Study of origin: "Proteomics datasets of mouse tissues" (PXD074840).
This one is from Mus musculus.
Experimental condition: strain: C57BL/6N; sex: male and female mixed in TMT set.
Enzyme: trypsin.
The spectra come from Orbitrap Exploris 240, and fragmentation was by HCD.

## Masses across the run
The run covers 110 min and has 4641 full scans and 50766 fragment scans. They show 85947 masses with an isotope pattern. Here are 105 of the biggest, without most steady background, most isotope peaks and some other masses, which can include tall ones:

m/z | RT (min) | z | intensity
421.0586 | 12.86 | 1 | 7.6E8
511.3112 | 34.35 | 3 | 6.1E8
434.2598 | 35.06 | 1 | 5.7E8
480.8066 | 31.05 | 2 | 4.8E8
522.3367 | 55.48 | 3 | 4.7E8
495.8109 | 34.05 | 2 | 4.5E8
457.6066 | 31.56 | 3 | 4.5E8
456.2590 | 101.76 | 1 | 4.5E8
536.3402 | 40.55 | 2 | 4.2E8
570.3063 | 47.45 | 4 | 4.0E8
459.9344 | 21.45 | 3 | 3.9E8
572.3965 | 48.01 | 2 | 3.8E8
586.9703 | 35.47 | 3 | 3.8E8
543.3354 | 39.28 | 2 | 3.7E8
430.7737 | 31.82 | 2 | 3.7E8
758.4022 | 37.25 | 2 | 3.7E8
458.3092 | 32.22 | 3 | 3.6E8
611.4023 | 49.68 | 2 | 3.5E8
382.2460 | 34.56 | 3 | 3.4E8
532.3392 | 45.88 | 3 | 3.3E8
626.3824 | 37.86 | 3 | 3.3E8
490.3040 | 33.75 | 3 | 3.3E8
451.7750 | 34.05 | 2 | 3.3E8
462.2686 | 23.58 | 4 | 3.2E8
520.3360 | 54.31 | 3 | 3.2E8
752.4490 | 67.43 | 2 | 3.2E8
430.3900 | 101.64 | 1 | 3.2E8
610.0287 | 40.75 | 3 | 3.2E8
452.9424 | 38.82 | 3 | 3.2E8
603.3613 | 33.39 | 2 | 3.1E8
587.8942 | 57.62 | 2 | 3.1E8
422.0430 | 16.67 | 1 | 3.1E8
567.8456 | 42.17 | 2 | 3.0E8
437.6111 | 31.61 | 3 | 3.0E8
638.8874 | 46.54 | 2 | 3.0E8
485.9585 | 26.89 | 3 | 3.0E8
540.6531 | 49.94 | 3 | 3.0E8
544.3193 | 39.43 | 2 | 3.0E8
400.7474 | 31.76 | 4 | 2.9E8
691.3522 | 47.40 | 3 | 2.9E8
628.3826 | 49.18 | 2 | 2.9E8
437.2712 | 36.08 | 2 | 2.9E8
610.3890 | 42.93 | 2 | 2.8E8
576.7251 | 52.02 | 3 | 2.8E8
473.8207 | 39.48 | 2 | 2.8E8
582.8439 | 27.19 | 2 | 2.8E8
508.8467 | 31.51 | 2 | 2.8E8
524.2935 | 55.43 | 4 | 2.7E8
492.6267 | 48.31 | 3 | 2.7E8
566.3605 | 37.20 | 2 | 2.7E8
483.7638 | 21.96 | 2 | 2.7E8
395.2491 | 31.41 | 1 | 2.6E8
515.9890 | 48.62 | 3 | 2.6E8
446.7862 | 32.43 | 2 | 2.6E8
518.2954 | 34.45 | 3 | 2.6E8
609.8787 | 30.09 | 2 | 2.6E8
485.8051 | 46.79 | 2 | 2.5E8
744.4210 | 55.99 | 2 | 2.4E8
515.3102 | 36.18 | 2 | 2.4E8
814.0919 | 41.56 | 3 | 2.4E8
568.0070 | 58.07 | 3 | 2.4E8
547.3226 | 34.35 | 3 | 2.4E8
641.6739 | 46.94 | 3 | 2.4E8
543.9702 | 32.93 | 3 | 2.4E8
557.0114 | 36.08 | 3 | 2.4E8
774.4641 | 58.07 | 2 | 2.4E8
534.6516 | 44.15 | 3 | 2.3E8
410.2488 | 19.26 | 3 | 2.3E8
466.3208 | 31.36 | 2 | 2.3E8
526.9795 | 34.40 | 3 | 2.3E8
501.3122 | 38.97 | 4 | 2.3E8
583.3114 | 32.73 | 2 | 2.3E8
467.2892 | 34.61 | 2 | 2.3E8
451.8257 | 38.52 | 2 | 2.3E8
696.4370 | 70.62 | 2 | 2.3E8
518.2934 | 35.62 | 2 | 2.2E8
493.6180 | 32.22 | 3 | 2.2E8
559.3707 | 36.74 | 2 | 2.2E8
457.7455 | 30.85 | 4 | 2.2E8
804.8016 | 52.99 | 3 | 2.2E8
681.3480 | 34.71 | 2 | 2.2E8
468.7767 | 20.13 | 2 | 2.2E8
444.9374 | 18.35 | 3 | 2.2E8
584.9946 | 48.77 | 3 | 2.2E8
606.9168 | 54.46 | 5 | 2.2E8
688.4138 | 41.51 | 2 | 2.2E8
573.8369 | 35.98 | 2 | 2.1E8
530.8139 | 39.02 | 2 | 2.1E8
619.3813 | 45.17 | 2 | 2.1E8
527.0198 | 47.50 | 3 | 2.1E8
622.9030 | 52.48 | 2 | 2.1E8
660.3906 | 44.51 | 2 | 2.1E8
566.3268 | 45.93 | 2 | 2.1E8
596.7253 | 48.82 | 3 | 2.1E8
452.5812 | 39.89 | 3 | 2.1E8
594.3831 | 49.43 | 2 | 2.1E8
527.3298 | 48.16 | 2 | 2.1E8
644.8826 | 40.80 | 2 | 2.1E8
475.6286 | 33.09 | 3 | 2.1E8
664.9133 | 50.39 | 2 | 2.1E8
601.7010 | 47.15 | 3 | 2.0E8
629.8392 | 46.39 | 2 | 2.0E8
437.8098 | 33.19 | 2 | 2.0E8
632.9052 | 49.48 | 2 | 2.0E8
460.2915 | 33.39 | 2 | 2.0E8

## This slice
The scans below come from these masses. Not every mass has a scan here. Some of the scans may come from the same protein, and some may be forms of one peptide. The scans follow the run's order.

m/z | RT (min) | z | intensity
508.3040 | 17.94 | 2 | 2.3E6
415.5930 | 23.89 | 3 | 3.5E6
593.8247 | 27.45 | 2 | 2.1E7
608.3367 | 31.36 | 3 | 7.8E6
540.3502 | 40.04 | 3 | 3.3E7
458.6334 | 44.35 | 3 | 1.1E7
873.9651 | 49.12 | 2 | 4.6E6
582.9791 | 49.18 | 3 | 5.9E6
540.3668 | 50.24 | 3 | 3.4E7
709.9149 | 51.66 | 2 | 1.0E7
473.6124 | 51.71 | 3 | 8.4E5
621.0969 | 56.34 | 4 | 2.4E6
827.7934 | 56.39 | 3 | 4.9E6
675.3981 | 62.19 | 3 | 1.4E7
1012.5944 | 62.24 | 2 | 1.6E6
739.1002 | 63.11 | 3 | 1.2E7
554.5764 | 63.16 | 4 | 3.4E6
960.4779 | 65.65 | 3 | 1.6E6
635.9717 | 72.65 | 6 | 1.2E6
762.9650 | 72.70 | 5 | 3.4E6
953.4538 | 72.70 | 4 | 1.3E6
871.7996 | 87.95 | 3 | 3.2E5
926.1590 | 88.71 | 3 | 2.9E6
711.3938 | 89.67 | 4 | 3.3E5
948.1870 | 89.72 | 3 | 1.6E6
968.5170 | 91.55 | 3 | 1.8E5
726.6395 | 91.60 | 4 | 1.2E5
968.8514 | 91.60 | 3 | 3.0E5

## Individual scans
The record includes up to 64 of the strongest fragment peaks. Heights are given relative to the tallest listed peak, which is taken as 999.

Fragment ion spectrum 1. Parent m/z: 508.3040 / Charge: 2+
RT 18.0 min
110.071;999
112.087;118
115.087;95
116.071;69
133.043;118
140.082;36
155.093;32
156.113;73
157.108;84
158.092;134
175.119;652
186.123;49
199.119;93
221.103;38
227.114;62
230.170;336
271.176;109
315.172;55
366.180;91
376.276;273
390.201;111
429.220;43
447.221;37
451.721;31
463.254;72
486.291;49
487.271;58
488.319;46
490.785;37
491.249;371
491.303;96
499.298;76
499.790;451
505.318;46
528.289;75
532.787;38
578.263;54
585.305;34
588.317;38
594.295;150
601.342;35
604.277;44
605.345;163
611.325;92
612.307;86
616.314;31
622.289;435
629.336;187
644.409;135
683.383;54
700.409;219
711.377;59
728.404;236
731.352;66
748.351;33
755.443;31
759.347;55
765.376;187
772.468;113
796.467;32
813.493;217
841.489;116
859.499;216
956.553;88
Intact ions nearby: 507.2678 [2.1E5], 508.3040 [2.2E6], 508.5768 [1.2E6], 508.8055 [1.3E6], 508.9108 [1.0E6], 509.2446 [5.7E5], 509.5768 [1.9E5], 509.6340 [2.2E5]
Fragment matches: y1 +R at 175.119; y4 +TVL at 488.319; y6 +GV at 644.409; y7 +Q at 772.468; y8 +S at 859.499; b4 at 429.220; b5 +V at 528.289; b6 +T at 629.336; b6 2+ at 315.172; b7 +V at 728.404; b8 +L at 841.489; y1-H2O at 157.108; y1-NH3 at 158.092; y2-NH3 at 271.176; y7-NH3 at 755.443; b2-NH3 at 227.114; b6-H2O at 611.325; b6-NH3 at 612.307; b7-NH3 at 711.377; a6 at 601.342; a7 at 700.409; a8 at 813.493; precursor-H2O 2+ at 499.298; precursor-NH3 2+ at 499.790; R-NH3 immonium at 112.087
Assignment: RSQGVTVLR (confidence 0.99)

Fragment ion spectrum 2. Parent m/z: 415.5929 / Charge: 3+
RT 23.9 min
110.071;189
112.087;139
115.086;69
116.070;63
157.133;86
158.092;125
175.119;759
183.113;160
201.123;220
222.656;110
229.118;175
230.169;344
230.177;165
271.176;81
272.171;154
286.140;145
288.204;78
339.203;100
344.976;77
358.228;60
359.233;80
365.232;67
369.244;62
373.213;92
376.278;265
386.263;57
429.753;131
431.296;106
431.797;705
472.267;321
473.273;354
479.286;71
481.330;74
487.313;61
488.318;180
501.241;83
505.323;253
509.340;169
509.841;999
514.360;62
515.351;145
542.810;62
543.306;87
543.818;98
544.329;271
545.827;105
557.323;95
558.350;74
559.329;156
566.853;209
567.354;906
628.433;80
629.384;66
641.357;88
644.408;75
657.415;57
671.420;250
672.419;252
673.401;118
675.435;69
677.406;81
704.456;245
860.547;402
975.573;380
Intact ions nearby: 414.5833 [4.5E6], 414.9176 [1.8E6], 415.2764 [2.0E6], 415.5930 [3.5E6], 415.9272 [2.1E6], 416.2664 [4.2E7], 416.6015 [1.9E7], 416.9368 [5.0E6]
Relative to scan 1, this peptide measures about 229.16 Da heavier. Shared peaks include scan 1's y1, y4 and y6. Shifted by that mass, divided by the ion's charge: that scan's b6 2+ to 429.753.
Fragment matches: y1 +R at 175.119; y2 +L at 288.204; y4 +TV at 488.318; y6 +GV at 644.408; b6 2+ at 429.753; b7 2+ +V at 479.286; y1-NH3 at 158.092; y2-NH3 at 271.176; b4-NH3 at 641.357; R-NH3 immonium at 112.087; intact tag at 230.169
Assignment: [TMT6plex]-RSQGVTVLR (confidence 0.90)

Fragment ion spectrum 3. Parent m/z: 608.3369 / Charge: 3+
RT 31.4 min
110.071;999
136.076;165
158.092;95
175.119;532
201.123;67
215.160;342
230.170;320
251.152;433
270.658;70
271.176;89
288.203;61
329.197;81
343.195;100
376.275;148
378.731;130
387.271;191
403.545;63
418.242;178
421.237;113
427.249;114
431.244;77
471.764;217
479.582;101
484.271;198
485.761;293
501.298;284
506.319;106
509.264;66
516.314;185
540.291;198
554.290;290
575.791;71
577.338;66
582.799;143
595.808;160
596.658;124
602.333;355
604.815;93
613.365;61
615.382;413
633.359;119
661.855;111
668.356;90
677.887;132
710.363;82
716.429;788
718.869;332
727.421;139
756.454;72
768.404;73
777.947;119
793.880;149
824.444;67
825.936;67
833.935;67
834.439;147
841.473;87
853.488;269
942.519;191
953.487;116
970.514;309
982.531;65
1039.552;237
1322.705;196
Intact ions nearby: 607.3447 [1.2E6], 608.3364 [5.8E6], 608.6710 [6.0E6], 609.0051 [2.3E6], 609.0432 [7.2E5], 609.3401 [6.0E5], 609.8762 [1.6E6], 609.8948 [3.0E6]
Fragment matches: y1 +R at 175.119; y2 +L at 288.203; y3 +V at 387.271; y4 +E at 516.314; y5 +V at 615.382; y6 +T at 716.429; y7 +H at 853.488; y7 2+ at 427.249; y8 +E at 982.531; y9 +G at 1039.552; y12 +PSV at 1322.705; y12 2+ at 661.855; b2 +[TMT6plex]-RD at 501.298; b2 2+ at 251.152; b4 2+ +PS at 343.195; b6 +VG at 841.473; b6 2+ at 421.237; b7 +E at 970.514; b7 2+ at 485.761; b8 2+ +H at 554.290; b9 2+ +T at 604.815; b11 2+ +VE at 718.869; b12 2+ +V at 768.404; y1-NH3 at 158.092; y2-NH3 at 271.176; y7-H2O 2+ at 418.242; b2-NH3 at 484.271; b4-NH3 at 668.356; b6-NH3 at 824.444; b7-NH3 at 953.487; b9-H2O 2+ at 595.808; b11-NH3 2+ at 710.363; a7 at 942.519; precursor-H2O 3+ at 602.333; TV internal at 201.123; H immonium at 110.071; intact tag at 230.170
Assignment: [TMT6plex]-RDPSVGEHTVEVLR (confidence 0.99)

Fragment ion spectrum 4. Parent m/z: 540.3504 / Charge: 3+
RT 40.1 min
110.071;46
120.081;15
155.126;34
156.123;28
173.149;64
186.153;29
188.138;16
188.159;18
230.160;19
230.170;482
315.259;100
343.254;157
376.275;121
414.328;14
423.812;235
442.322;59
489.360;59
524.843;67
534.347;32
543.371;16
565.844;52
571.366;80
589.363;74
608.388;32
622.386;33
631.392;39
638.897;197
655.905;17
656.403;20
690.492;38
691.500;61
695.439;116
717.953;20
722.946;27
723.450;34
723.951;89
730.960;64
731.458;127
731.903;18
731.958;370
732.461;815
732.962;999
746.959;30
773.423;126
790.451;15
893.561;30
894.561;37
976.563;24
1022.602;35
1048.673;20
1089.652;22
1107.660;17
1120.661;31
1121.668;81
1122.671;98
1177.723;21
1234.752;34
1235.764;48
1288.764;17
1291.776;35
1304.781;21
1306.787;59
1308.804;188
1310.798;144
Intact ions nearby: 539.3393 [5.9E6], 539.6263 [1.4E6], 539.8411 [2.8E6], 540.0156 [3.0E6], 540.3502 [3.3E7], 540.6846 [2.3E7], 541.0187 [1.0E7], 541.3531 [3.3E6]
Fragment matches: y1 +K[TMT6plex] at 376.275; y2 +L at 489.360; y3 2+ +K[TMT6plex] at 423.812; y5 +SD at 1048.673; y5 2+ at 524.843; y6 +E at 1177.723; y6 2+ at 589.363; y7 2+ +V at 638.897; b1 +[TMT6plex]-I at 343.254; b2 +V at 442.322; b3 +E at 571.366; b5 +SD at 773.423; b6 2+ +K[TMT6plex] at 565.844; b7 2+ +L at 622.386; a1 at 315.259; a2 at 414.328; a3 at 543.371; precursor-H2O 3+ at 534.347; intact tag at 230.170
Assignment: [TMT6plex]-IVESDK[TMT6plex]LK[TMT6plex] (confidence 0.99)

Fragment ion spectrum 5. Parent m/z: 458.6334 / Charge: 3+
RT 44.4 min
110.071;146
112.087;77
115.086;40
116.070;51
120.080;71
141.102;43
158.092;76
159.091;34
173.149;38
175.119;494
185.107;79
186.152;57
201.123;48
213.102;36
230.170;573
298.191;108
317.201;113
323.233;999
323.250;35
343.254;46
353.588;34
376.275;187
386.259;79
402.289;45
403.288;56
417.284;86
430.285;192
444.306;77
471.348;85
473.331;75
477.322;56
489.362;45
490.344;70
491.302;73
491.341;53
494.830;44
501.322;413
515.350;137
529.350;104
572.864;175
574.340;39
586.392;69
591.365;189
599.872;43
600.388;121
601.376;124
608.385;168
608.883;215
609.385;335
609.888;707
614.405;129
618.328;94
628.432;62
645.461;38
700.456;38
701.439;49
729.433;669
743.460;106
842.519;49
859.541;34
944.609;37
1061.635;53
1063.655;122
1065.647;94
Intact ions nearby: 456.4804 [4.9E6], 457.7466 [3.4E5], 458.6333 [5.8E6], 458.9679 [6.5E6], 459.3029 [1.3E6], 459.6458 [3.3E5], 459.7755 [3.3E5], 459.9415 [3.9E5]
Fragment matches: y1 +R at 175.119; y3 +LK[TMT6plex] at 645.461; y3 2+ at 323.233; y6 +ALD at 944.609; y7 2+ +L at 529.350; b1 +[TMT6plex]-S at 317.201; b2 +L at 430.285; b3 +A at 501.322; b4 +L at 614.405; b5 +D at 729.433; b6 +L at 842.519; b7 2+ +K[TMT6plex] at 600.388; y1-NH3 at 158.092; y2-NH3 at 515.350; y3-NH3 at 628.432; y4-NH3 at 743.460; a2 at 402.289; a3 at 473.331; a5 at 701.439; LK[TMT6plex] internal at 471.348; R-NH3 immonium at 112.087; intact tag at 230.170
Assignment: [TMT6plex]-SLALDLK[TMT6plex]R (confidence 0.99)

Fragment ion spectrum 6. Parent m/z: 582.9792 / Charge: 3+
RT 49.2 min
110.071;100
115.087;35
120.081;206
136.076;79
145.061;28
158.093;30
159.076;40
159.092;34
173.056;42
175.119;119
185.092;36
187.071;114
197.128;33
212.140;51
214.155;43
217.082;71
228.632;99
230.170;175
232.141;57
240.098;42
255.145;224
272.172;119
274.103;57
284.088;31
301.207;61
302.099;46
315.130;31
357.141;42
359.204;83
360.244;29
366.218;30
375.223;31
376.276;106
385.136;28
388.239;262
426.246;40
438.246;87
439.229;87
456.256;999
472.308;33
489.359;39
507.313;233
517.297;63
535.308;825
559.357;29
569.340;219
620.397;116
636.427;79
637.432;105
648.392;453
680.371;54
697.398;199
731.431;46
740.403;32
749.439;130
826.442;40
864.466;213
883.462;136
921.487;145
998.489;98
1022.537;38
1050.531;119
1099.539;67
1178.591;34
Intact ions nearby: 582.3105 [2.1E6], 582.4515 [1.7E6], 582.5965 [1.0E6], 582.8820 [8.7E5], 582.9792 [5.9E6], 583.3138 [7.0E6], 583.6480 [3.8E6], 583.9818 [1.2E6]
Fragment matches: y1 +R at 175.119; y2 +P at 272.172; y3 +S at 359.204; y4 +P at 456.256; y4 2+ at 228.632; y5 +L at 569.340; y6 +Q at 697.398; y7 +E at 826.442; y8 +G at 883.462; y9 +D at 998.489; y10 +T at 1099.539; b1 +[TMT6plex]-A at 301.207; b2 +S at 388.239; b3 +F at 535.308; b4 +I at 648.392; b5 +T at 749.439; b6 +D at 864.466; b7 +G at 921.487; b8 +E at 1050.531; b9 +Q at 1178.591; y1-NH3 at 158.093; y2-NH3 at 255.145; y4-H2O at 438.246; y4-NH3 at 439.229; y6-NH3 at 680.371; b3-H2O at 517.297; b5-H2O at 731.431; a2 at 360.244; a3 at 507.313; a4 at 620.397; a8 at 1022.537; DG-CO internal at 145.061; GE-CO internal at 159.076; DG internal at 173.056; PS internal at 185.092; GE internal at 187.071; TD internal at 217.082; TDG internal at 274.103; DGE-H2O internal at 284.088; DGE internal at 302.099; GEQ internal at 315.130; F immonium at 120.081; intact tag at 230.170
Assignment: [TMT6plex]-ASFITDGEQLPSPR (confidence 0.99)

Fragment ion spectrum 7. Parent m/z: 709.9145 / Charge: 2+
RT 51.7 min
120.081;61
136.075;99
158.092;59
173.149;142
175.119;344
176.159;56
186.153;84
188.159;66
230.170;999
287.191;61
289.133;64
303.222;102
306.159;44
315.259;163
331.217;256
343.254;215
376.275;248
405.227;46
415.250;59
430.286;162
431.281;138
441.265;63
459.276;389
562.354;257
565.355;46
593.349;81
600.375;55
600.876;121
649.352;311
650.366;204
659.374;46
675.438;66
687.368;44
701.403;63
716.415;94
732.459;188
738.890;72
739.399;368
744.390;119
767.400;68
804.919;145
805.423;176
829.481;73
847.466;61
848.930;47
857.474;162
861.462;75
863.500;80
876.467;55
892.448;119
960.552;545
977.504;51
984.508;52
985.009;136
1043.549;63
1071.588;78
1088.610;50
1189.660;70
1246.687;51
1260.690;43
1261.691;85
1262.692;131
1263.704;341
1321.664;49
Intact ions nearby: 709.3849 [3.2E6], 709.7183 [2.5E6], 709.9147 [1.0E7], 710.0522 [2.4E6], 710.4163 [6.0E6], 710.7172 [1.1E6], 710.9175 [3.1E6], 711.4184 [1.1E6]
Fragment matches: y1 +K[TMT6plex] at 376.275; y2 +W at 562.354; y3 +L at 675.438; y4 +G at 732.459; y5 +M at 863.500; y6 +P at 960.552; y7 +Q at 1088.610; b1 +[TMT6plex]-T at 331.217; b2 +Q at 459.276; b4 +PM at 687.368; b5 +G at 744.390; b6 +L at 857.474; b7 +W at 1043.549; y7-NH3 at 1071.588; b2-H2O at 441.265; a1 at 303.222; a2 at 431.281; a4 at 659.374; a6 at 829.481; precursor-NH3 2+ at 701.403; intact tag at 230.170
Assignment: [TMT6plex]-TQPMGLWK[TMT6plex] (confidence 0.99)
Probable second peptide in the scan: [TMT6plex]-LSYGPEEK[TMT6plex]DMIVMR (3+, m/z 709.38): y1 at 175.119; y2 at 306.159; y3 at 405.227; b2 at 430.286; b3 at 593.349; y5 at 649.352; b4 at 650.366; b6 at 876.467

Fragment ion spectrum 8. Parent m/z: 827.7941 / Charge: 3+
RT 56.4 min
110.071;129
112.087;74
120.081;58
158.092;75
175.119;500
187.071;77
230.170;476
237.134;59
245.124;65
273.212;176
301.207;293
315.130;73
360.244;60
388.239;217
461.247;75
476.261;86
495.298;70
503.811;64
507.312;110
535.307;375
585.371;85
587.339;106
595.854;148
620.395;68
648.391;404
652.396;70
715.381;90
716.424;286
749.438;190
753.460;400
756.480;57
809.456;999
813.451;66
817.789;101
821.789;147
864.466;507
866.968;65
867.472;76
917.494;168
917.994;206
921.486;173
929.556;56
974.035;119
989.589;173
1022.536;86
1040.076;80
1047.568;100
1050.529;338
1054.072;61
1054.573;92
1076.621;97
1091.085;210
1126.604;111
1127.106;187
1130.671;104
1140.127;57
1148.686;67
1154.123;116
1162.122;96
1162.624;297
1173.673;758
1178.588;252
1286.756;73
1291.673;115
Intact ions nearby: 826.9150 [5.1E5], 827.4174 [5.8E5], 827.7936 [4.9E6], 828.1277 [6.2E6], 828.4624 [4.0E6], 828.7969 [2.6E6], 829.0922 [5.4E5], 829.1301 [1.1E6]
Relative to scan 6, the neutral mass is about 734.44 Da heavier. The peaks in common include scan 6's b3, b4, b5, b6, b7, b8, b9 and y1. Moved by the same mass, divided by the ion's charge: scan 6's y4 2+ to 595.854 (y11 2+ here).
Fragment matches: y1 +R at 175.119; y5 at 585.371; y7 +PA at 753.460; y9 2+ +PR at 503.811; y11 2+ +PS at 595.854; y12 2+ +L at 652.396; y13 2+ +Q at 716.424; y15 2+ +GE at 809.456; y16 2+ +D at 866.968; y17 2+ +T at 917.494; y18 2+ +I at 974.035; y19 2+ +F at 1047.568; y20 2+ +S at 1091.085; b1 +[TMT6plex]-A at 301.207; b2 +S at 388.239; b3 +F at 535.307; b4 +I at 648.391; b5 +T at 749.438; b6 +D at 864.466; b7 +G at 921.486; b8 +E at 1050.529; b9 +Q at 1178.588; b10 +L at 1291.673; b18 2+ at 1054.072; b20 2+ +LS at 1154.123; y1-NH3 at 158.092; y2-NH3 at 245.124; y9-NH3 at 989.589; y9-NH3 2+ at 495.298; y10-NH3 at 1076.621; y11-NH3 at 1173.673; y11-NH3 2+ at 587.339; y12-NH3 at 1286.756; a1 at 273.212; a2 at 360.244; a3 at 507.312; a4 at 620.395; a8 at 1022.536; precursor-H2O 3+ at 821.789; GE internal at 187.071; GEQ internal at 315.130; R-NH3 immonium at 112.087; F immonium at 120.081; intact tag at 230.170; y16 2+ isotope at 867.472; y17 2+ isotope at 917.994; b18 2+ isotope at 1054.573
Assignment: [TMT6plex]-ASFITDGEQLPSPRPAPLLSR (confidence 0.99)

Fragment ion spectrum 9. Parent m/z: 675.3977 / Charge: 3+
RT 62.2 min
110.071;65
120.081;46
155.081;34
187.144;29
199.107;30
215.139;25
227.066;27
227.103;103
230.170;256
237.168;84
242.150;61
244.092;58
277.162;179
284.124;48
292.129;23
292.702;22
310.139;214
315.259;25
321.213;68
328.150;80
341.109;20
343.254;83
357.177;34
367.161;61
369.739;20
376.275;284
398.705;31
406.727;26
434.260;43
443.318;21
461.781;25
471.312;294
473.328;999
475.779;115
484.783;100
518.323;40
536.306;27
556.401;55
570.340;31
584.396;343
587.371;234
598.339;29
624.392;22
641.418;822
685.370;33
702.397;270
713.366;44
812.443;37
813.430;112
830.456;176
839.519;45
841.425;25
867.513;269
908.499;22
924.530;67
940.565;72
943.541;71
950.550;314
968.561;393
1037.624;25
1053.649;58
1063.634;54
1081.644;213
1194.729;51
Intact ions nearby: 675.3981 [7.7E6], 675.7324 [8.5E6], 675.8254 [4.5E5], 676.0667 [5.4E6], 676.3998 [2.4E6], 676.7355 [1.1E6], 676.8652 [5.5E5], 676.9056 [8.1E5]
Fragment matches: y1 +K[TMT6plex] at 376.275; y2 +P at 473.328; y2 2+ at 237.168; y3 +N at 587.371; y4 +D at 702.397; y5 +Q at 830.456; y6 +L at 943.541; b1 +[TMT6plex]-L at 343.254; b2 +Q at 471.312; b3 +L at 584.396; b4 +G at 641.418; b6 +PE at 867.513; b7 +T at 968.561; b8 +L at 1081.644; b9 +L at 1194.729; y3-NH3 at 570.340; y4-NH3 at 685.370; y5-H2O at 812.443; y5-NH3 at 813.430; y5-H2O 2+ at 406.727; b4-NH3 at 624.392; b7-H2O at 950.550; b8-H2O at 1063.634; a1 at 315.259; a2 at 443.318; a3 at 556.401; a6 at 839.519; a7 at 940.565; a8 at 1053.649; GP internal at 155.081; TL-CO internal at 187.144; PE-CO internal at 199.107; TL internal at 215.139; PE internal at 227.103; QL internal at 242.150; QD internal at 244.092; GPE internal at 284.124; PET-H2O internal at 310.139; PET internal at 328.150; LQD internal at 357.177; intact tag at 230.170
Assignment: [TMT6plex]-LQLGPETLLQDNPK[TMT6plex] (confidence 0.99)

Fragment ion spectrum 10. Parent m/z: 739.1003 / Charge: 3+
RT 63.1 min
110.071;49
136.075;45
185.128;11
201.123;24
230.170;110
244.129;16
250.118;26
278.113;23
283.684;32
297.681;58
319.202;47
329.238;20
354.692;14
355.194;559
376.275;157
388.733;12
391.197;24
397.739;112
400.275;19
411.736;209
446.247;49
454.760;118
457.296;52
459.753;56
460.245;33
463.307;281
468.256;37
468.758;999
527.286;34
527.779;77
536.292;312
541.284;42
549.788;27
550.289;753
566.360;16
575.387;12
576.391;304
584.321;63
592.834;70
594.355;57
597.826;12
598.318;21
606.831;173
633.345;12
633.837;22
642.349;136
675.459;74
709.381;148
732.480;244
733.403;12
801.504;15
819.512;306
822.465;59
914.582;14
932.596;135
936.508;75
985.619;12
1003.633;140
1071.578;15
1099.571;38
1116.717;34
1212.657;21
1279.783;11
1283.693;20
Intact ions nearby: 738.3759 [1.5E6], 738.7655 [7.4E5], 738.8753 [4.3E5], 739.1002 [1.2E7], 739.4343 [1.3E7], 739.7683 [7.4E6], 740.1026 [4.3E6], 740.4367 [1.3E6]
Fragment matches: y1 +K[TMT6plex] at 376.275; y2 +S at 463.307; y3 +L at 576.391; y4 +V at 675.459; y5 +G at 732.480; y6 +S at 819.512; y7 +L at 932.596; y8 +A at 1003.633; y9 +L at 1116.717; y10 +Y at 1279.783; b1 +[TMT6plex]-V at 329.238; b2 +A at 400.275; b3 +G at 457.296; b4 +H at 594.355; b4 2+ at 297.681; b5 +D at 709.381; b5 2+ at 355.194; b6 +I at 822.465; b6 2+ at 411.736; b7 +N at 936.508; b7 2+ at 468.758; b8 +Y at 1099.571; b8 2+ at 550.289; b9 +L at 1212.657; b9 2+ at 606.831; b10 +A at 1283.693; b10 2+ at 642.349; y6-H2O at 801.504; y7-H2O at 914.582; y8-H2O at 985.619; b7-H2O 2+ at 459.753; b7-NH3 2+ at 460.245; b8-H2O 2+ at 541.284; b9-H2O 2+ at 597.826; b9-NH3 2+ at 598.318; b10-H2O 2+ at 633.345; b10-NH3 2+ at 633.837; b12-H2O 2+ at 733.403; a4 at 566.360; a8 at 1071.578; LA internal at 185.128; LS internal at 201.123; SGV internal at 244.129; NY-CO internal at 250.118; NY internal at 278.113; INY internal at 391.197; H immonium at 110.071; Y immonium at 136.075; intact tag at 230.170
Assignment: [TMT6plex]-VAGHDINYLALSGVLSK[TMT6plex] (confidence 0.99)

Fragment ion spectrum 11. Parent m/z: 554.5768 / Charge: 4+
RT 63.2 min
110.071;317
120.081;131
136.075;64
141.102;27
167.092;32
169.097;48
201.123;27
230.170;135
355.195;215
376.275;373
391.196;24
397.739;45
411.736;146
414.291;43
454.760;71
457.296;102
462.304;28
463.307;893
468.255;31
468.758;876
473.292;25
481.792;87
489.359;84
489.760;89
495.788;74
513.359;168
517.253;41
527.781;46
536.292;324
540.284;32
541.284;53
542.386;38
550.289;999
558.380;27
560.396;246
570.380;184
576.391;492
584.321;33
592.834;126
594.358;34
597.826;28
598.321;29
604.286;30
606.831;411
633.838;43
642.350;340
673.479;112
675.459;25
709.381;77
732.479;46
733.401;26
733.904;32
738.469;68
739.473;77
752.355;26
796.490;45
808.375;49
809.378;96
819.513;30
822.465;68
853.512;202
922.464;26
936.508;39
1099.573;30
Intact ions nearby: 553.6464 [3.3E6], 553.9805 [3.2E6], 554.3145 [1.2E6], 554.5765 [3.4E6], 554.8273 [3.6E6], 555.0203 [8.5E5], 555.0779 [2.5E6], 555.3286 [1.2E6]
Same neutral mass as scan 10, at another charge and at about the same time. Recurring here: that scan's b9 2+, b10 2+, y1, y2, y3, y4, y5 and y6.
Fragment matches: y1 +K[TMT6plex] at 376.275; y2 +S at 463.307; y3 +L at 576.391; y4 +V at 675.459; y5 +G at 732.479; y6 +S at 819.513; y15 4+ at 454.760; b3 +[TMT6plex]-VAG at 457.296; b4 +H at 594.358; b5 +D at 709.381; b5 2+ at 355.195; b6 +I at 822.465; b6 2+ at 411.736; b7 +N at 936.508; b7 2+ at 468.758; b8 +Y at 1099.573; b8 2+ at 550.289; b9 2+ +L at 606.831; b10 2+ +A at 642.350; y3-H2O at 558.380; b8-H2O 2+ at 541.284; b9-H2O 2+ at 597.826; b9-NH3 2+ at 598.321; b10-NH3 2+ at 633.838; b12-H2O 2+ at 733.401; LS internal at 201.123; INY internal at 391.196; H immonium at 110.071; Y immonium at 136.075; intact tag at 230.170; b12-H2O 2+ isotope at 733.904
Assignment: [TMT6plex]-VAGHDINYLALSGVLSK[TMT6plex] (confidence 0.99)
Probable second peptide in the scan: [TMT6plex]-AVGIPALGFSPMNR (3+, m/z 553.65): y4 at 517.253; b4 at 570.380; y5 at 604.286; b6 at 738.469; y7 at 808.375

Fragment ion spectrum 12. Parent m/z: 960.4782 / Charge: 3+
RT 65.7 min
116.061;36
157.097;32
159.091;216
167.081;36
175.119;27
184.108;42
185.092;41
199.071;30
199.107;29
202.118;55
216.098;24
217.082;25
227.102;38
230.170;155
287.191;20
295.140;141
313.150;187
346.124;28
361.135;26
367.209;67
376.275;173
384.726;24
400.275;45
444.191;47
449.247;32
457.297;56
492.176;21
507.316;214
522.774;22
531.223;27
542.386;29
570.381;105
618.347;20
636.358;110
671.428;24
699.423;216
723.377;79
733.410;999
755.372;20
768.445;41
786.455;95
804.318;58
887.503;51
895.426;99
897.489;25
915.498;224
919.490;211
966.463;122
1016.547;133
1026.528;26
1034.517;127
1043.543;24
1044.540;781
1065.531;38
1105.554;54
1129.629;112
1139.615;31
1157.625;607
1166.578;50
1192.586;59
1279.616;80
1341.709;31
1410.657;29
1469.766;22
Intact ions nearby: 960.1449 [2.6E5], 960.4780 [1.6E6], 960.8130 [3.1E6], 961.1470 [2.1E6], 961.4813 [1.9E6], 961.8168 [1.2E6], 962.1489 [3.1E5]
Fragment matches: y1 +K[TMT6plex] at 376.275; y2 +M at 507.316; y3 +E at 636.358; y4 +P at 733.410; y4 2+ at 367.209; y5 +W at 919.490; y6 +D at 1034.517; y7 +A at 1105.554; y8 +S at 1192.586; y9 +S at 1279.616; y10 +M at 1410.657; b1 +[TMT6plex]-G at 287.191; b2 +L at 400.275; b3 +G at 457.297; b4 +L at 570.381; b5 +E at 699.423; b6 +S at 786.455; b7 +E at 915.498; b8 +E at 1044.540; b9 +L at 1157.625; b11 +PS at 1341.709; b12 +Q at 1469.766; y3-H2O at 618.347; b6-H2O at 768.445; b7-H2O at 897.489; b8-H2O at 1026.528; b9-H2O at 1139.615; a4 at 542.386; a5 at 671.428; a7 at 887.503; a8 at 1016.547; a9 at 1129.629; PS-CO internal at 157.097; PS-H2O internal at 167.081; PS internal at 185.092; ES-H2O internal at 199.071; PE-CO internal at 199.107; SQ internal at 216.098; ES internal at 217.082; PE internal at 227.102; PSQ-H2O internal at 295.140; PSQ internal at 313.150; ESE internal at 346.124; SSAD internal at 361.135; PSQM internal at 444.191; PSQMS internal at 531.223; W immonium at 159.091; intact tag at 230.170
Assignment: [TMT6plex]-GLGLESEELPSQMSSADWPEMK[TMT6plex] (confidence 0.99)

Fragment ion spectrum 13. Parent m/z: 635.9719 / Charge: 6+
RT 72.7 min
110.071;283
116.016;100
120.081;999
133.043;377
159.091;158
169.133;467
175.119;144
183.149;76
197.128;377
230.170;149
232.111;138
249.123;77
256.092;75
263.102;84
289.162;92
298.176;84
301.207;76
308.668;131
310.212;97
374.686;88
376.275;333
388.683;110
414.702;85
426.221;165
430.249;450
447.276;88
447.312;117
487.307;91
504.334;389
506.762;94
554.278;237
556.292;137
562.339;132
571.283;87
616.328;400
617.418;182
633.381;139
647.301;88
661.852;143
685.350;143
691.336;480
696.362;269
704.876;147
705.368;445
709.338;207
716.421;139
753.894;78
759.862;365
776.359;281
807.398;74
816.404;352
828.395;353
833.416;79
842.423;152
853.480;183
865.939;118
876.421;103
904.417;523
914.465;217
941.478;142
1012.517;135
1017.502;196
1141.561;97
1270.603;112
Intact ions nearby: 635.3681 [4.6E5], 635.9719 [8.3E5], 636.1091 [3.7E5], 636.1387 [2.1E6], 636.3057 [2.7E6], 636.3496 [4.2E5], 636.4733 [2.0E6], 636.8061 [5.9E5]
Fragment matches: y1 +R at 175.119; y2 +N at 289.162; y3 +H at 426.221; y4 +Q at 554.278; y5 +H at 691.336; y6 +H at 828.395; y6 2+ at 414.702; y7 +L at 941.478; y8 +A at 1012.517; y8 2+ at 506.762; y9 +E at 1141.561; y9 2+ at 571.283; y10 +E at 1270.603; y11 2+ +F at 709.338; y12 2+ +T at 759.862; y13 2+ +L at 816.404; y14 2+ +V at 865.939; y15 2+ +P at 914.465; b1 +[TMT6plex]-A at 301.207; b2 +E at 430.249; b3 +W at 616.328; b4 +C[Carbamidomethyl] at 776.359; b5 +Q at 904.417; b6 +I at 1017.502; y13-H2O 2+ at 807.398; a5 at 876.421; PV-CO internal at 169.133; PV internal at 197.128; TF internal at 249.123; FD internal at 263.102; VTP internal at 298.176; PVL internal at 310.212; H immonium at 110.071; F immonium at 120.081; C(cam) immonium at 133.043; W immonium at 159.091; intact tag at 230.170
Assignment: [TMT6plex]-AEWC[Carbamidomethyl]QIFDGTDAC[Carbamidomethyl]VTPVLTFEEALHHQHNR (confidence 0.99)

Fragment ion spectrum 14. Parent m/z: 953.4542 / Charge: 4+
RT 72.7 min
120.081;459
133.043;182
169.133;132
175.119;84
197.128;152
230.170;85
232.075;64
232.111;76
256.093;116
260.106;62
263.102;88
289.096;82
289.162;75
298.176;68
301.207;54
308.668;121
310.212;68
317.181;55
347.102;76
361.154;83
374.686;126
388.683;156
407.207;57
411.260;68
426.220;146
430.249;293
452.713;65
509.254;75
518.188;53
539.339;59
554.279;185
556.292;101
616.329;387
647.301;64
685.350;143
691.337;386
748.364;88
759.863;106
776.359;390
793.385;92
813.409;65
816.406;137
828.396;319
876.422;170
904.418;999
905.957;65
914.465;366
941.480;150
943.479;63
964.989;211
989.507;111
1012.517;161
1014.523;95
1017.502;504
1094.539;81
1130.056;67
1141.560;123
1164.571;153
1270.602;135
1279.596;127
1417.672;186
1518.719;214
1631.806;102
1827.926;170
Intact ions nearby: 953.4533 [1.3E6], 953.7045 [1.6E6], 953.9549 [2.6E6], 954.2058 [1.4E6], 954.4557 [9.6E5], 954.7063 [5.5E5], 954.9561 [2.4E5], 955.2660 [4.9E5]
The same neutral mass as scan 13, at another charge and at about the same time. Shared peaks include that scan's y6, y7, y8, y9, y10, y12 2+, y13 2+ and y15 2+.
Fragment matches: y1 +R at 175.119; y2 +N at 289.162; y3 +H at 426.220; y4 +Q at 554.279; y5 +H at 691.337; y6 +H at 828.396; y7 +L at 941.480; y8 +A at 1012.517; y9 +E at 1141.560; y10 +E at 1270.602; y11 +F at 1417.672; y12 +T at 1518.719; y12 2+ at 759.863; y13 +L at 1631.806; y13 2+ at 816.406; y15 +PV at 1827.926; y15 2+ at 914.465; y16 2+ +T at 964.989; y17 2+ +V at 1014.523; y18 2+ +C[Carbamidomethyl] at 1094.539; y19 2+ +A at 1130.056; b1 +[TMT6plex]-A at 301.207; b2 +E at 430.249; b3 +W at 616.329; b4 +C[Carbamidomethyl] at 776.359; b5 +Q at 904.418; b6 +I at 1017.502; b7 +F at 1164.571; b8 +D at 1279.596; y15-NH3 2+ at 905.957; a4 at 748.364; a5 at 876.422; a6 at 989.507; PV-CO internal at 169.133; PV internal at 197.128; AC[Carbamidomethyl] internal at 232.075; C[Carbamidomethyl]V-CO internal at 232.111; C[Carbamidomethyl]V internal at 260.106; FD internal at 263.102; C[Carbamidomethyl]Q internal at 289.096; VTP internal at 298.176; PVL internal at 310.212; DAC[Carbamidomethyl] internal at 347.102; C[Carbamidomethyl]VT internal at 361.154; TPVL internal at 411.260; F immonium at 120.081; C(cam) immonium at 133.043; intact tag at 230.170
Assignment: [TMT6plex]-AEWC[Carbamidomethyl]QIFDGTDAC[Carbamidomethyl]VTPVLTFEEALHHQHNR (confidence 0.99)

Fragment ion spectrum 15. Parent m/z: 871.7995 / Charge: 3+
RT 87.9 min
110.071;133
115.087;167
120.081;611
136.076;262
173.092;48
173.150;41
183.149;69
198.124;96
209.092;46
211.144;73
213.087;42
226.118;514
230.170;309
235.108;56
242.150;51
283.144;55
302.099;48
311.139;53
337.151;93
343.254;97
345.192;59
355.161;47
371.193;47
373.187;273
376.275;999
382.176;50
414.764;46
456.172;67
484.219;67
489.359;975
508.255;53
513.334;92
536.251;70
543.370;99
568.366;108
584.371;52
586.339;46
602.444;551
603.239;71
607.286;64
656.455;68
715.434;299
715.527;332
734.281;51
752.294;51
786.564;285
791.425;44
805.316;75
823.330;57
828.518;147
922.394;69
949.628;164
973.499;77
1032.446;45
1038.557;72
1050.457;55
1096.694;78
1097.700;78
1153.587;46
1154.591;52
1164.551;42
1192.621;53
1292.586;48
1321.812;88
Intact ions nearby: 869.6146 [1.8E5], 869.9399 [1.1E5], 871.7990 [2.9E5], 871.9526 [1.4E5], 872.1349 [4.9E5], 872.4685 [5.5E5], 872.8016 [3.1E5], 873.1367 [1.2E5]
Fragment matches: y1 +K[TMT6plex] at 376.275; y2 +L at 489.359; y3 +L at 602.444; y4 +L at 715.527; y5 +A at 786.564; y6 +Y at 949.628; y7 +F at 1096.694; y9 +PQ at 1321.812; b2 +TA at 173.092; b7 at 752.294; b8 +A at 823.330; b9 +V at 922.394; b11 +GA at 1050.457; b13 +IE at 1292.586; b5-H2O at 456.172; b6-H2O at 603.239; b7-H2O at 734.281; b8-H2O at 805.316; b11-H2O at 1032.446; PQ-CO internal at 198.124; PQ internal at 226.118; YA internal at 235.108; GAI internal at 242.150; FY-CO internal at 283.144; DGE internal at 302.099; FY internal at 311.139; EPQ-H2O internal at 337.151; EPQ internal at 355.161; GAIE internal at 371.193; PQF internal at 373.187; FYA internal at 382.176; PQFY internal at 536.251; PQFYA internal at 607.286; F immonium at 120.081; Y immonium at 136.076; intact tag at 230.170; y7 isotope at 1097.700
Assignment: TADGEFMAVGAIEPQFYALLLK[TMT6plex] (confidence 0.99)

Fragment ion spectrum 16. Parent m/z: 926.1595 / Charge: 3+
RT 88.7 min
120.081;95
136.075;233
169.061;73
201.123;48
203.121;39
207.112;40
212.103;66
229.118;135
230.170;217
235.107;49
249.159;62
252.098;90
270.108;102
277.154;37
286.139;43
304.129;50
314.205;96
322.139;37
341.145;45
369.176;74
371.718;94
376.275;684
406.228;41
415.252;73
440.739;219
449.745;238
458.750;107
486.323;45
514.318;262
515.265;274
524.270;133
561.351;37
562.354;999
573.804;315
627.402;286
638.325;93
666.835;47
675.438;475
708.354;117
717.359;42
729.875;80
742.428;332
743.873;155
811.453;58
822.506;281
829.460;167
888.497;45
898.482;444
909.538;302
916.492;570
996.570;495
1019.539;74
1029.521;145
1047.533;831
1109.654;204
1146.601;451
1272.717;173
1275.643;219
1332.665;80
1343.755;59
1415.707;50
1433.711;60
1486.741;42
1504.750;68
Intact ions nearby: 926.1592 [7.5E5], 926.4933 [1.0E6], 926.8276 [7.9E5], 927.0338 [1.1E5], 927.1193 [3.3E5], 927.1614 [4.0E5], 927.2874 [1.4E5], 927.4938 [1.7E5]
Fragment matches: y1 +K[TMT6plex] at 376.275; y2 +W at 562.354; y3 +L at 675.438; y4 +F at 822.506; y5 +S at 909.538; y6 +S at 996.570; y7 +L at 1109.654; y8 +Y at 1272.717; y9 +A at 1343.755; b2 +[TMT6plex]-GQ at 415.252; b3 +V at 514.318; b4 +I at 627.402; b5 +D at 742.428; b6 +S at 829.460; b7 +S at 916.492; b8 +M at 1047.533; b9 +V at 1146.601; b10 +E at 1275.643; b11 +G at 1332.665; b12 +T at 1433.711; b13 +A at 1504.750; b6-H2O at 811.453; b7-H2O at 898.482; b8-H2O at 1029.521; b12-H2O at 1415.707; b13-H2O at 1486.741; a3 at 486.323; a7 at 888.497; a8 at 1019.539; LS internal at 201.123; AY-CO internal at 207.112; ID internal at 229.118; AY internal at 235.107; YL-CO internal at 249.159; YL internal at 277.154; VEG internal at 286.139; SSF-H2O internal at 304.129; SSF internal at 322.139; F immonium at 120.081; Y immonium at 136.075; intact tag at 230.170
Assignment: [TMT6plex]-GQVIDSSMVEGTAYLSSFLWK[TMT6plex] (confidence 0.99)

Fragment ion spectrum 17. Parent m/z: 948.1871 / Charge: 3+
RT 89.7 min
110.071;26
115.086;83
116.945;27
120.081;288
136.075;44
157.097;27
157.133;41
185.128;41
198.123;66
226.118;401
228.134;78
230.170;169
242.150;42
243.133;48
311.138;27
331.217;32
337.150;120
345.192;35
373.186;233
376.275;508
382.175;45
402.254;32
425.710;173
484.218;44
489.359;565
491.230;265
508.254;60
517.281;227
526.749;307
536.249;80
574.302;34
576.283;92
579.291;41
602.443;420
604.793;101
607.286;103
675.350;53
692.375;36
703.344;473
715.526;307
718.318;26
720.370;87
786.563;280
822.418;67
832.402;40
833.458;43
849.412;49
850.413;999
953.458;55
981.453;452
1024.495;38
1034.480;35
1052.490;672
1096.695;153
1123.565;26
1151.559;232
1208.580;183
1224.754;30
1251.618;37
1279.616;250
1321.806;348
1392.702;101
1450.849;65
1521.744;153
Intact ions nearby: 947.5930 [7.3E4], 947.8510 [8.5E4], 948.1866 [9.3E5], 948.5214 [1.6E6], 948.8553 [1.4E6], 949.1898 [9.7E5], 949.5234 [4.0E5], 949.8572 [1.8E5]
Relative to scan 15, this peptide measures about 229.16 Da heavier. Recurring here: scan 15's y1, y2, y3, y4, y5, y7 and y9. Shifted by that mass: scan 15's b2 to 402.254, b7 to 981.453, b8 to 1052.490, b9 to 1151.559, b11 to 1279.616.
Fragment matches: y1 +K[TMT6plex] at 376.275; y2 +L at 489.359; y3 +L at 602.443; y4 +L at 715.526; y5 +A at 786.563; y7 +FY at 1096.695; y8 +Q at 1224.754; y9 +P at 1321.806; y10 +E at 1450.849; b1 +[TMT6plex]-T at 331.217; b2 +A at 402.254; b3 +D at 517.281; b4 +G at 574.302; b5 +E at 703.344; b6 +F at 850.413; b7 +M at 981.453; b8 +A at 1052.490; b9 +V at 1151.559; b10 +G at 1208.580; b11 +A at 1279.616; b12 +I at 1392.702; b13 +E at 1521.744; b6-H2O at 832.402; b8-H2O at 1034.480; a5 at 675.350; a6 at 822.418; a7 at 953.458; a8 at 1024.495; a9 at 1123.565; a11 at 1251.618; VG internal at 157.097; AI-CO internal at 157.133; AI internal at 185.128; PQ-CO internal at 198.123; PQ internal at 226.118; AVG internal at 228.134; GAI internal at 242.150; IE internal at 243.133; FY internal at 311.138; PQF internal at 373.186; FYA internal at 382.175; PQFY internal at 536.249; PQFYA internal at 607.286; PQFYAL internal at 720.370; F immonium at 120.081; Y immonium at 136.075; intact tag at 230.170
Assignment: [TMT6plex]-TADGEFMAVGAIEPQFYALLLK[TMT6plex] (confidence 0.99)

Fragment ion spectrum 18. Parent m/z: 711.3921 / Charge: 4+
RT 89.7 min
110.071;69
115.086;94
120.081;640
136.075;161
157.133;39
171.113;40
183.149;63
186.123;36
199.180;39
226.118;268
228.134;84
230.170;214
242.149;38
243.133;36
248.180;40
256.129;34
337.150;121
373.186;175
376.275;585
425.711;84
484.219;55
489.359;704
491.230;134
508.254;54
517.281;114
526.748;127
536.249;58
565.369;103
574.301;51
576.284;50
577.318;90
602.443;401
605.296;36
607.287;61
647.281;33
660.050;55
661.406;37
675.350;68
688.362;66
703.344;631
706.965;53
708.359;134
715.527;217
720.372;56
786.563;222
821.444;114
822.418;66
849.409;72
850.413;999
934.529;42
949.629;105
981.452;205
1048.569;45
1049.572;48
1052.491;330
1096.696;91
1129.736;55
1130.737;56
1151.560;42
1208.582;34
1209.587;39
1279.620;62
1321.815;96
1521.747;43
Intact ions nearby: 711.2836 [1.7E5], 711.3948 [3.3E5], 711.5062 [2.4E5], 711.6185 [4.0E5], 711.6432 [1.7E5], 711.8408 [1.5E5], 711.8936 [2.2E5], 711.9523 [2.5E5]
Same neutral mass as scan 17, at another charge and at about the same time. Shared peaks include that scan's b13, y1, y2, y3, y4, y5, y7 and y9.
Fragment matches: y1 +K[TMT6plex] at 376.275; y2 +L at 489.359; y3 +L at 602.443; y4 +L at 715.527; y5 +A at 786.563; y6 +Y at 949.629; y7 +F at 1096.696; y9 +PQ at 1321.815; y9 2+ at 661.406; b3 +[TMT6plex]-TAD at 517.281; b4 +G at 574.301; b5 +E at 703.344; b6 +F at 850.413; b7 +M at 981.452; b8 +A at 1052.491; b9 +V at 1151.560; b10 +G at 1208.582; b11 +A at 1279.620; b13 +IE at 1521.747; a5 at 675.350; a6 at 822.418; AV internal at 171.113; PQ internal at 226.118; AVG internal at 228.134; GAI internal at 242.149; IE internal at 243.133; PQF internal at 373.186; PQFY internal at 536.249; PQFYA internal at 607.287; PQFYAL internal at 720.372; F immonium at 120.081; Y immonium at 136.075; intact tag at 230.170; b10 isotope at 1209.587
Assignment: [TMT6plex]-TADGEFMAVGAIEPQFYALLLK[TMT6plex] (confidence 0.99)

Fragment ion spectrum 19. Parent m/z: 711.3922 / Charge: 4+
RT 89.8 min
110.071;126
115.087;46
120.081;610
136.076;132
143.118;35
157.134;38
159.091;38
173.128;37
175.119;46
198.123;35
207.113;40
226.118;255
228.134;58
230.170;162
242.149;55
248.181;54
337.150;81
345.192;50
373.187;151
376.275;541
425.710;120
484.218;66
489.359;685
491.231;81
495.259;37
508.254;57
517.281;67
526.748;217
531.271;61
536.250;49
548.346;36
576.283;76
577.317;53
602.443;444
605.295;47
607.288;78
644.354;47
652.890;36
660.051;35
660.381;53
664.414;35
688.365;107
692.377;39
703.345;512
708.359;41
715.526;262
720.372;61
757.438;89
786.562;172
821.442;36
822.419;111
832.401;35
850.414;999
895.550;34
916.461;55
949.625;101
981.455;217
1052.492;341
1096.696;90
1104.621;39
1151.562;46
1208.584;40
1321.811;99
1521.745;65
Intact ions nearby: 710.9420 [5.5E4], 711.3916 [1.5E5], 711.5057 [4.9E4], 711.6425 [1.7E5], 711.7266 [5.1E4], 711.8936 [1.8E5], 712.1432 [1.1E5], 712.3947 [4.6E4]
Same neutral mass as scan 17, at another charge and at about the same time. Shared peaks include that scan's b13, y1, y2, y3, y4, y5, y7 and y9.
Fragment matches: y1 +K[TMT6plex] at 376.275; y2 +L at 489.359; y3 +L at 602.443; y4 +L at 715.526; y5 +A at 786.562; y6 +Y at 949.625; y7 +F at 1096.696; y9 +PQ at 1321.811; b3 +[TMT6plex]-TAD at 517.281; b5 +GE at 703.345; b6 +F at 850.414; b7 +M at 981.455; b8 +A at 1052.492; b9 +V at 1151.562; b10 +G at 1208.584; b13 +AIE at 1521.745; y9-NH3 2+ at 652.890; b6-H2O at 832.401; a6 at 822.419; PQ-CO internal at 198.123; PQ internal at 226.118; AVG internal at 228.134; GAI internal at 242.149; PQF internal at 373.187; FYAL internal at 495.259; PQFY internal at 536.250; PQFYA internal at 607.288; PQFYAL internal at 720.372; F immonium at 120.081; Y immonium at 136.076; intact tag at 230.170
Assignment: [TMT6plex]-TADGEFMAVGAIEPQFYALLLK[TMT6plex] (confidence 0.99)

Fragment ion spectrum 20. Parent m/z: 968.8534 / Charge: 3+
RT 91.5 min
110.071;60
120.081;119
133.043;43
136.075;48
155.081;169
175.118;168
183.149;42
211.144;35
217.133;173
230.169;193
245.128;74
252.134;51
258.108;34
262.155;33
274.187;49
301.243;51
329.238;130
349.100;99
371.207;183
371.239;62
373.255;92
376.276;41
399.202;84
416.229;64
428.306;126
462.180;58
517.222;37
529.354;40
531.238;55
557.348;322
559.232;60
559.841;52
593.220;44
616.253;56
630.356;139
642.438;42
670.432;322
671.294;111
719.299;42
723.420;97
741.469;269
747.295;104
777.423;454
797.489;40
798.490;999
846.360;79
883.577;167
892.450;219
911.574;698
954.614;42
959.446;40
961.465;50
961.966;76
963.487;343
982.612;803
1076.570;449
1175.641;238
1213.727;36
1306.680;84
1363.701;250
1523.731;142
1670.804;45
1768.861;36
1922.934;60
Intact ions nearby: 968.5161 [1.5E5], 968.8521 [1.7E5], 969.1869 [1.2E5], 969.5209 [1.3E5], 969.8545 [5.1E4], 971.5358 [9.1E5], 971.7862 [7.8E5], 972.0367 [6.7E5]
Fragment matches: y1 +R at 175.118; y2 +V at 274.187; y3 +V at 373.255; y6 +GAE at 630.356; y7 +F at 777.423; y8 +D at 892.450; y9 +A at 963.487; y10 +L at 1076.570; y11 +V at 1175.641; y12 +M at 1306.680; y13 +G at 1363.701; y14 +C[Carbamidomethyl] at 1523.731; y15 +F at 1670.804; y18 2+ +PGP at 961.465; b1 +[TMT6plex]-V at 329.238; b2 +V at 428.306; b3 +E at 557.348; b4 +L at 670.432; b5 +A at 741.469; b6 +G at 798.490; b7 +L at 911.574; b8 +A at 982.612; a1 at 301.243; a3 at 529.354; a4 at 642.438; a7 at 883.577; a8 at 954.614; PG internal at 155.081; PF-CO internal at 217.133; PF internal at 245.128; PGP internal at 252.134; GAE internal at 258.108; C[Carbamidomethyl]GM internal at 349.100; PGPF internal at 399.202; GPFC[Carbamidomethyl] internal at 462.180; PGPFC[Carbamidomethyl] internal at 559.232; PFC[Carbamidomethyl]GM internal at 593.220; PGPFC[Carbamidomethyl]G internal at 616.253; F immonium at 120.081; C(cam) immonium at 133.043; intact tag at 230.169; y18 2+ isotope at 961.966
Assignment: [TMT6plex]-VVELAGLAPGPFC[Carbamidomethyl]GMVLADFGAEVVR via the M+1 peak (confidence 0.99)

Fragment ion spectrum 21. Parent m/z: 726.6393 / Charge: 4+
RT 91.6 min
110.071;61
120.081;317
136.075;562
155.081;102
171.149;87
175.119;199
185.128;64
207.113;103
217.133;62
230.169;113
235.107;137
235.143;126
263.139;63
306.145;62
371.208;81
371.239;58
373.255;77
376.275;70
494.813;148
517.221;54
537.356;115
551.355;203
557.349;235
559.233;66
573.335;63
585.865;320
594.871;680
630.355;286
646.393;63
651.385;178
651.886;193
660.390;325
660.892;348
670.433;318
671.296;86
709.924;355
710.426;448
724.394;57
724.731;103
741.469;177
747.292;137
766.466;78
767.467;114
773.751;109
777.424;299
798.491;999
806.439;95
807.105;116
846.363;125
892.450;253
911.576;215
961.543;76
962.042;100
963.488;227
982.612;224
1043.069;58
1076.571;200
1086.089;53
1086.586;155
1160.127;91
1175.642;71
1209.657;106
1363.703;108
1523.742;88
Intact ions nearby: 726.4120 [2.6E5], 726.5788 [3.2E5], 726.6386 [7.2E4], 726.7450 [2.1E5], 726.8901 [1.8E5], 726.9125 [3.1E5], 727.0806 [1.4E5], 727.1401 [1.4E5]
Fragment matches: y1 +R at 175.119; y3 +VV at 373.255; y5 +AE at 573.335; y6 +G at 630.355; y7 +F at 777.424; y8 +D at 892.450; y9 +A at 963.488; y10 +L at 1076.571; y11 +V at 1175.642; y13 +GM at 1363.703; y14 +C[Carbamidomethyl] at 1523.742; b3 +[TMT6plex]-VVE at 557.349; b4 +L at 670.433; b5 +A at 741.469; b6 +G at 798.491; b7 +L at 911.576; b8 +A at 982.612; PGPFC[Carbamidomethyl] internal at 559.233; F immonium at 120.081; intact tag at 230.169
Assignment: [TMT6plex]-VVELAGLAPGPFC[Carbamidomethyl]GMVLADFGAEVVR (confidence 0.99)

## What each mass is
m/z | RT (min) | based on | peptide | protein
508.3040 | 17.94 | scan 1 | RSQGVTVLR | Amacr
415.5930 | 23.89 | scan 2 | [TMT6plex]-RSQGVTVLR | Amacr
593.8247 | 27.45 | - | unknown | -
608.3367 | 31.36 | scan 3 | [TMT6plex]-RDPSVGEHTVEVLR | Amacr
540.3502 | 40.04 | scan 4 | [TMT6plex]-IVESDK[TMT6plex]LK[TMT6plex] | Amacr
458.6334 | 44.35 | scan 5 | [TMT6plex]-SLALDLK[TMT6plex]R | Amacr
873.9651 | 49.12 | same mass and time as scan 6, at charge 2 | [TMT6plex]-ASFITDGEQLPSPR | Amacr
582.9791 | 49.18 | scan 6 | [TMT6plex]-ASFITDGEQLPSPR | Amacr
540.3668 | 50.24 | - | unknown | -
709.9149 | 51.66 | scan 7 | [TMT6plex]-TQPMGLWK[TMT6plex] | Amacr
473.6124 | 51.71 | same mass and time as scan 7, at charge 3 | [TMT6plex]-TQPMGLWK[TMT6plex] | Amacr
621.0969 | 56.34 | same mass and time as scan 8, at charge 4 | [TMT6plex]-ASFITDGEQLPSPRPAPLLSR | Amacr
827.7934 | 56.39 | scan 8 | [TMT6plex]-ASFITDGEQLPSPRPAPLLSR | Amacr
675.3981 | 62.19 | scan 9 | [TMT6plex]-LQLGPETLLQDNPK[TMT6plex] | Amacr
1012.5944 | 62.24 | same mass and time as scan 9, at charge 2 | [TMT6plex]-LQLGPETLLQDNPK[TMT6plex] | Amacr
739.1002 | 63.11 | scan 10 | [TMT6plex]-VAGHDINYLALSGVLSK[TMT6plex] | Amacr
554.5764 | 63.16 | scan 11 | [TMT6plex]-VAGHDINYLALSGVLSK[TMT6plex] | Amacr
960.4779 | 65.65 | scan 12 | [TMT6plex]-GLGLESEELPSQMSSADWPEMK[TMT6plex] | Amacr
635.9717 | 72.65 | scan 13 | [TMT6plex]-AEWC[Carbamidomethyl]QIFDGTDAC[Carbamidomethyl]VTPVLTFEEALHHQHNR | Amacr
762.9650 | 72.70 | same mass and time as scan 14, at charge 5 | [TMT6plex]-AEWC[Carbamidomethyl]QIFDGTDAC[Carbamidomethyl]VTPVLTFEEALHHQHNR | Amacr
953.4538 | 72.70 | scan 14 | [TMT6plex]-AEWC[Carbamidomethyl]QIFDGTDAC[Carbamidomethyl]VTPVLTFEEALHHQHNR | Amacr
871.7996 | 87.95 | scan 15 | TADGEFMAVGAIEPQFYALLLK[TMT6plex] | Amacr
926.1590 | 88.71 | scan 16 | [TMT6plex]-GQVIDSSMVEGTAYLSSFLWK[TMT6plex] | Amacr
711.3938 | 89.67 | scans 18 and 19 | [TMT6plex]-TADGEFMAVGAIEPQFYALLLK[TMT6plex] | Amacr
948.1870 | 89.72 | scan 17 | [TMT6plex]-TADGEFMAVGAIEPQFYALLLK[TMT6plex] | Amacr
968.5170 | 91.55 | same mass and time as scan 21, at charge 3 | [TMT6plex]-VVELAGLAPGPFC[Carbamidomethyl]GMVLADFGAEVVR | Amacr
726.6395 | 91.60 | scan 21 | [TMT6plex]-VVELAGLAPGPFC[Carbamidomethyl]GMVLADFGAEVVR | Amacr
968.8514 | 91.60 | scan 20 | [TMT6plex]-VVELAGLAPGPFC[Carbamidomethyl]GMVLADFGAEVVR via the M+1 peak | Amacr

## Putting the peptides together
- Scans 1, 2, 3, 4, 5, 6, 7, 8, 9, 10, 11, 12, 13, 14, 15, 16, 17, 18, 19, 20 and 21: 14 peptides of Alpha-methylacyl-CoA racemase (Amacr, O09174). These scans cover residues 8-33, 51-66, 87-100, 118-134, 176-204, 224-267, 280-309, 312-332, 341-354 and 371-378 of its 381 residues.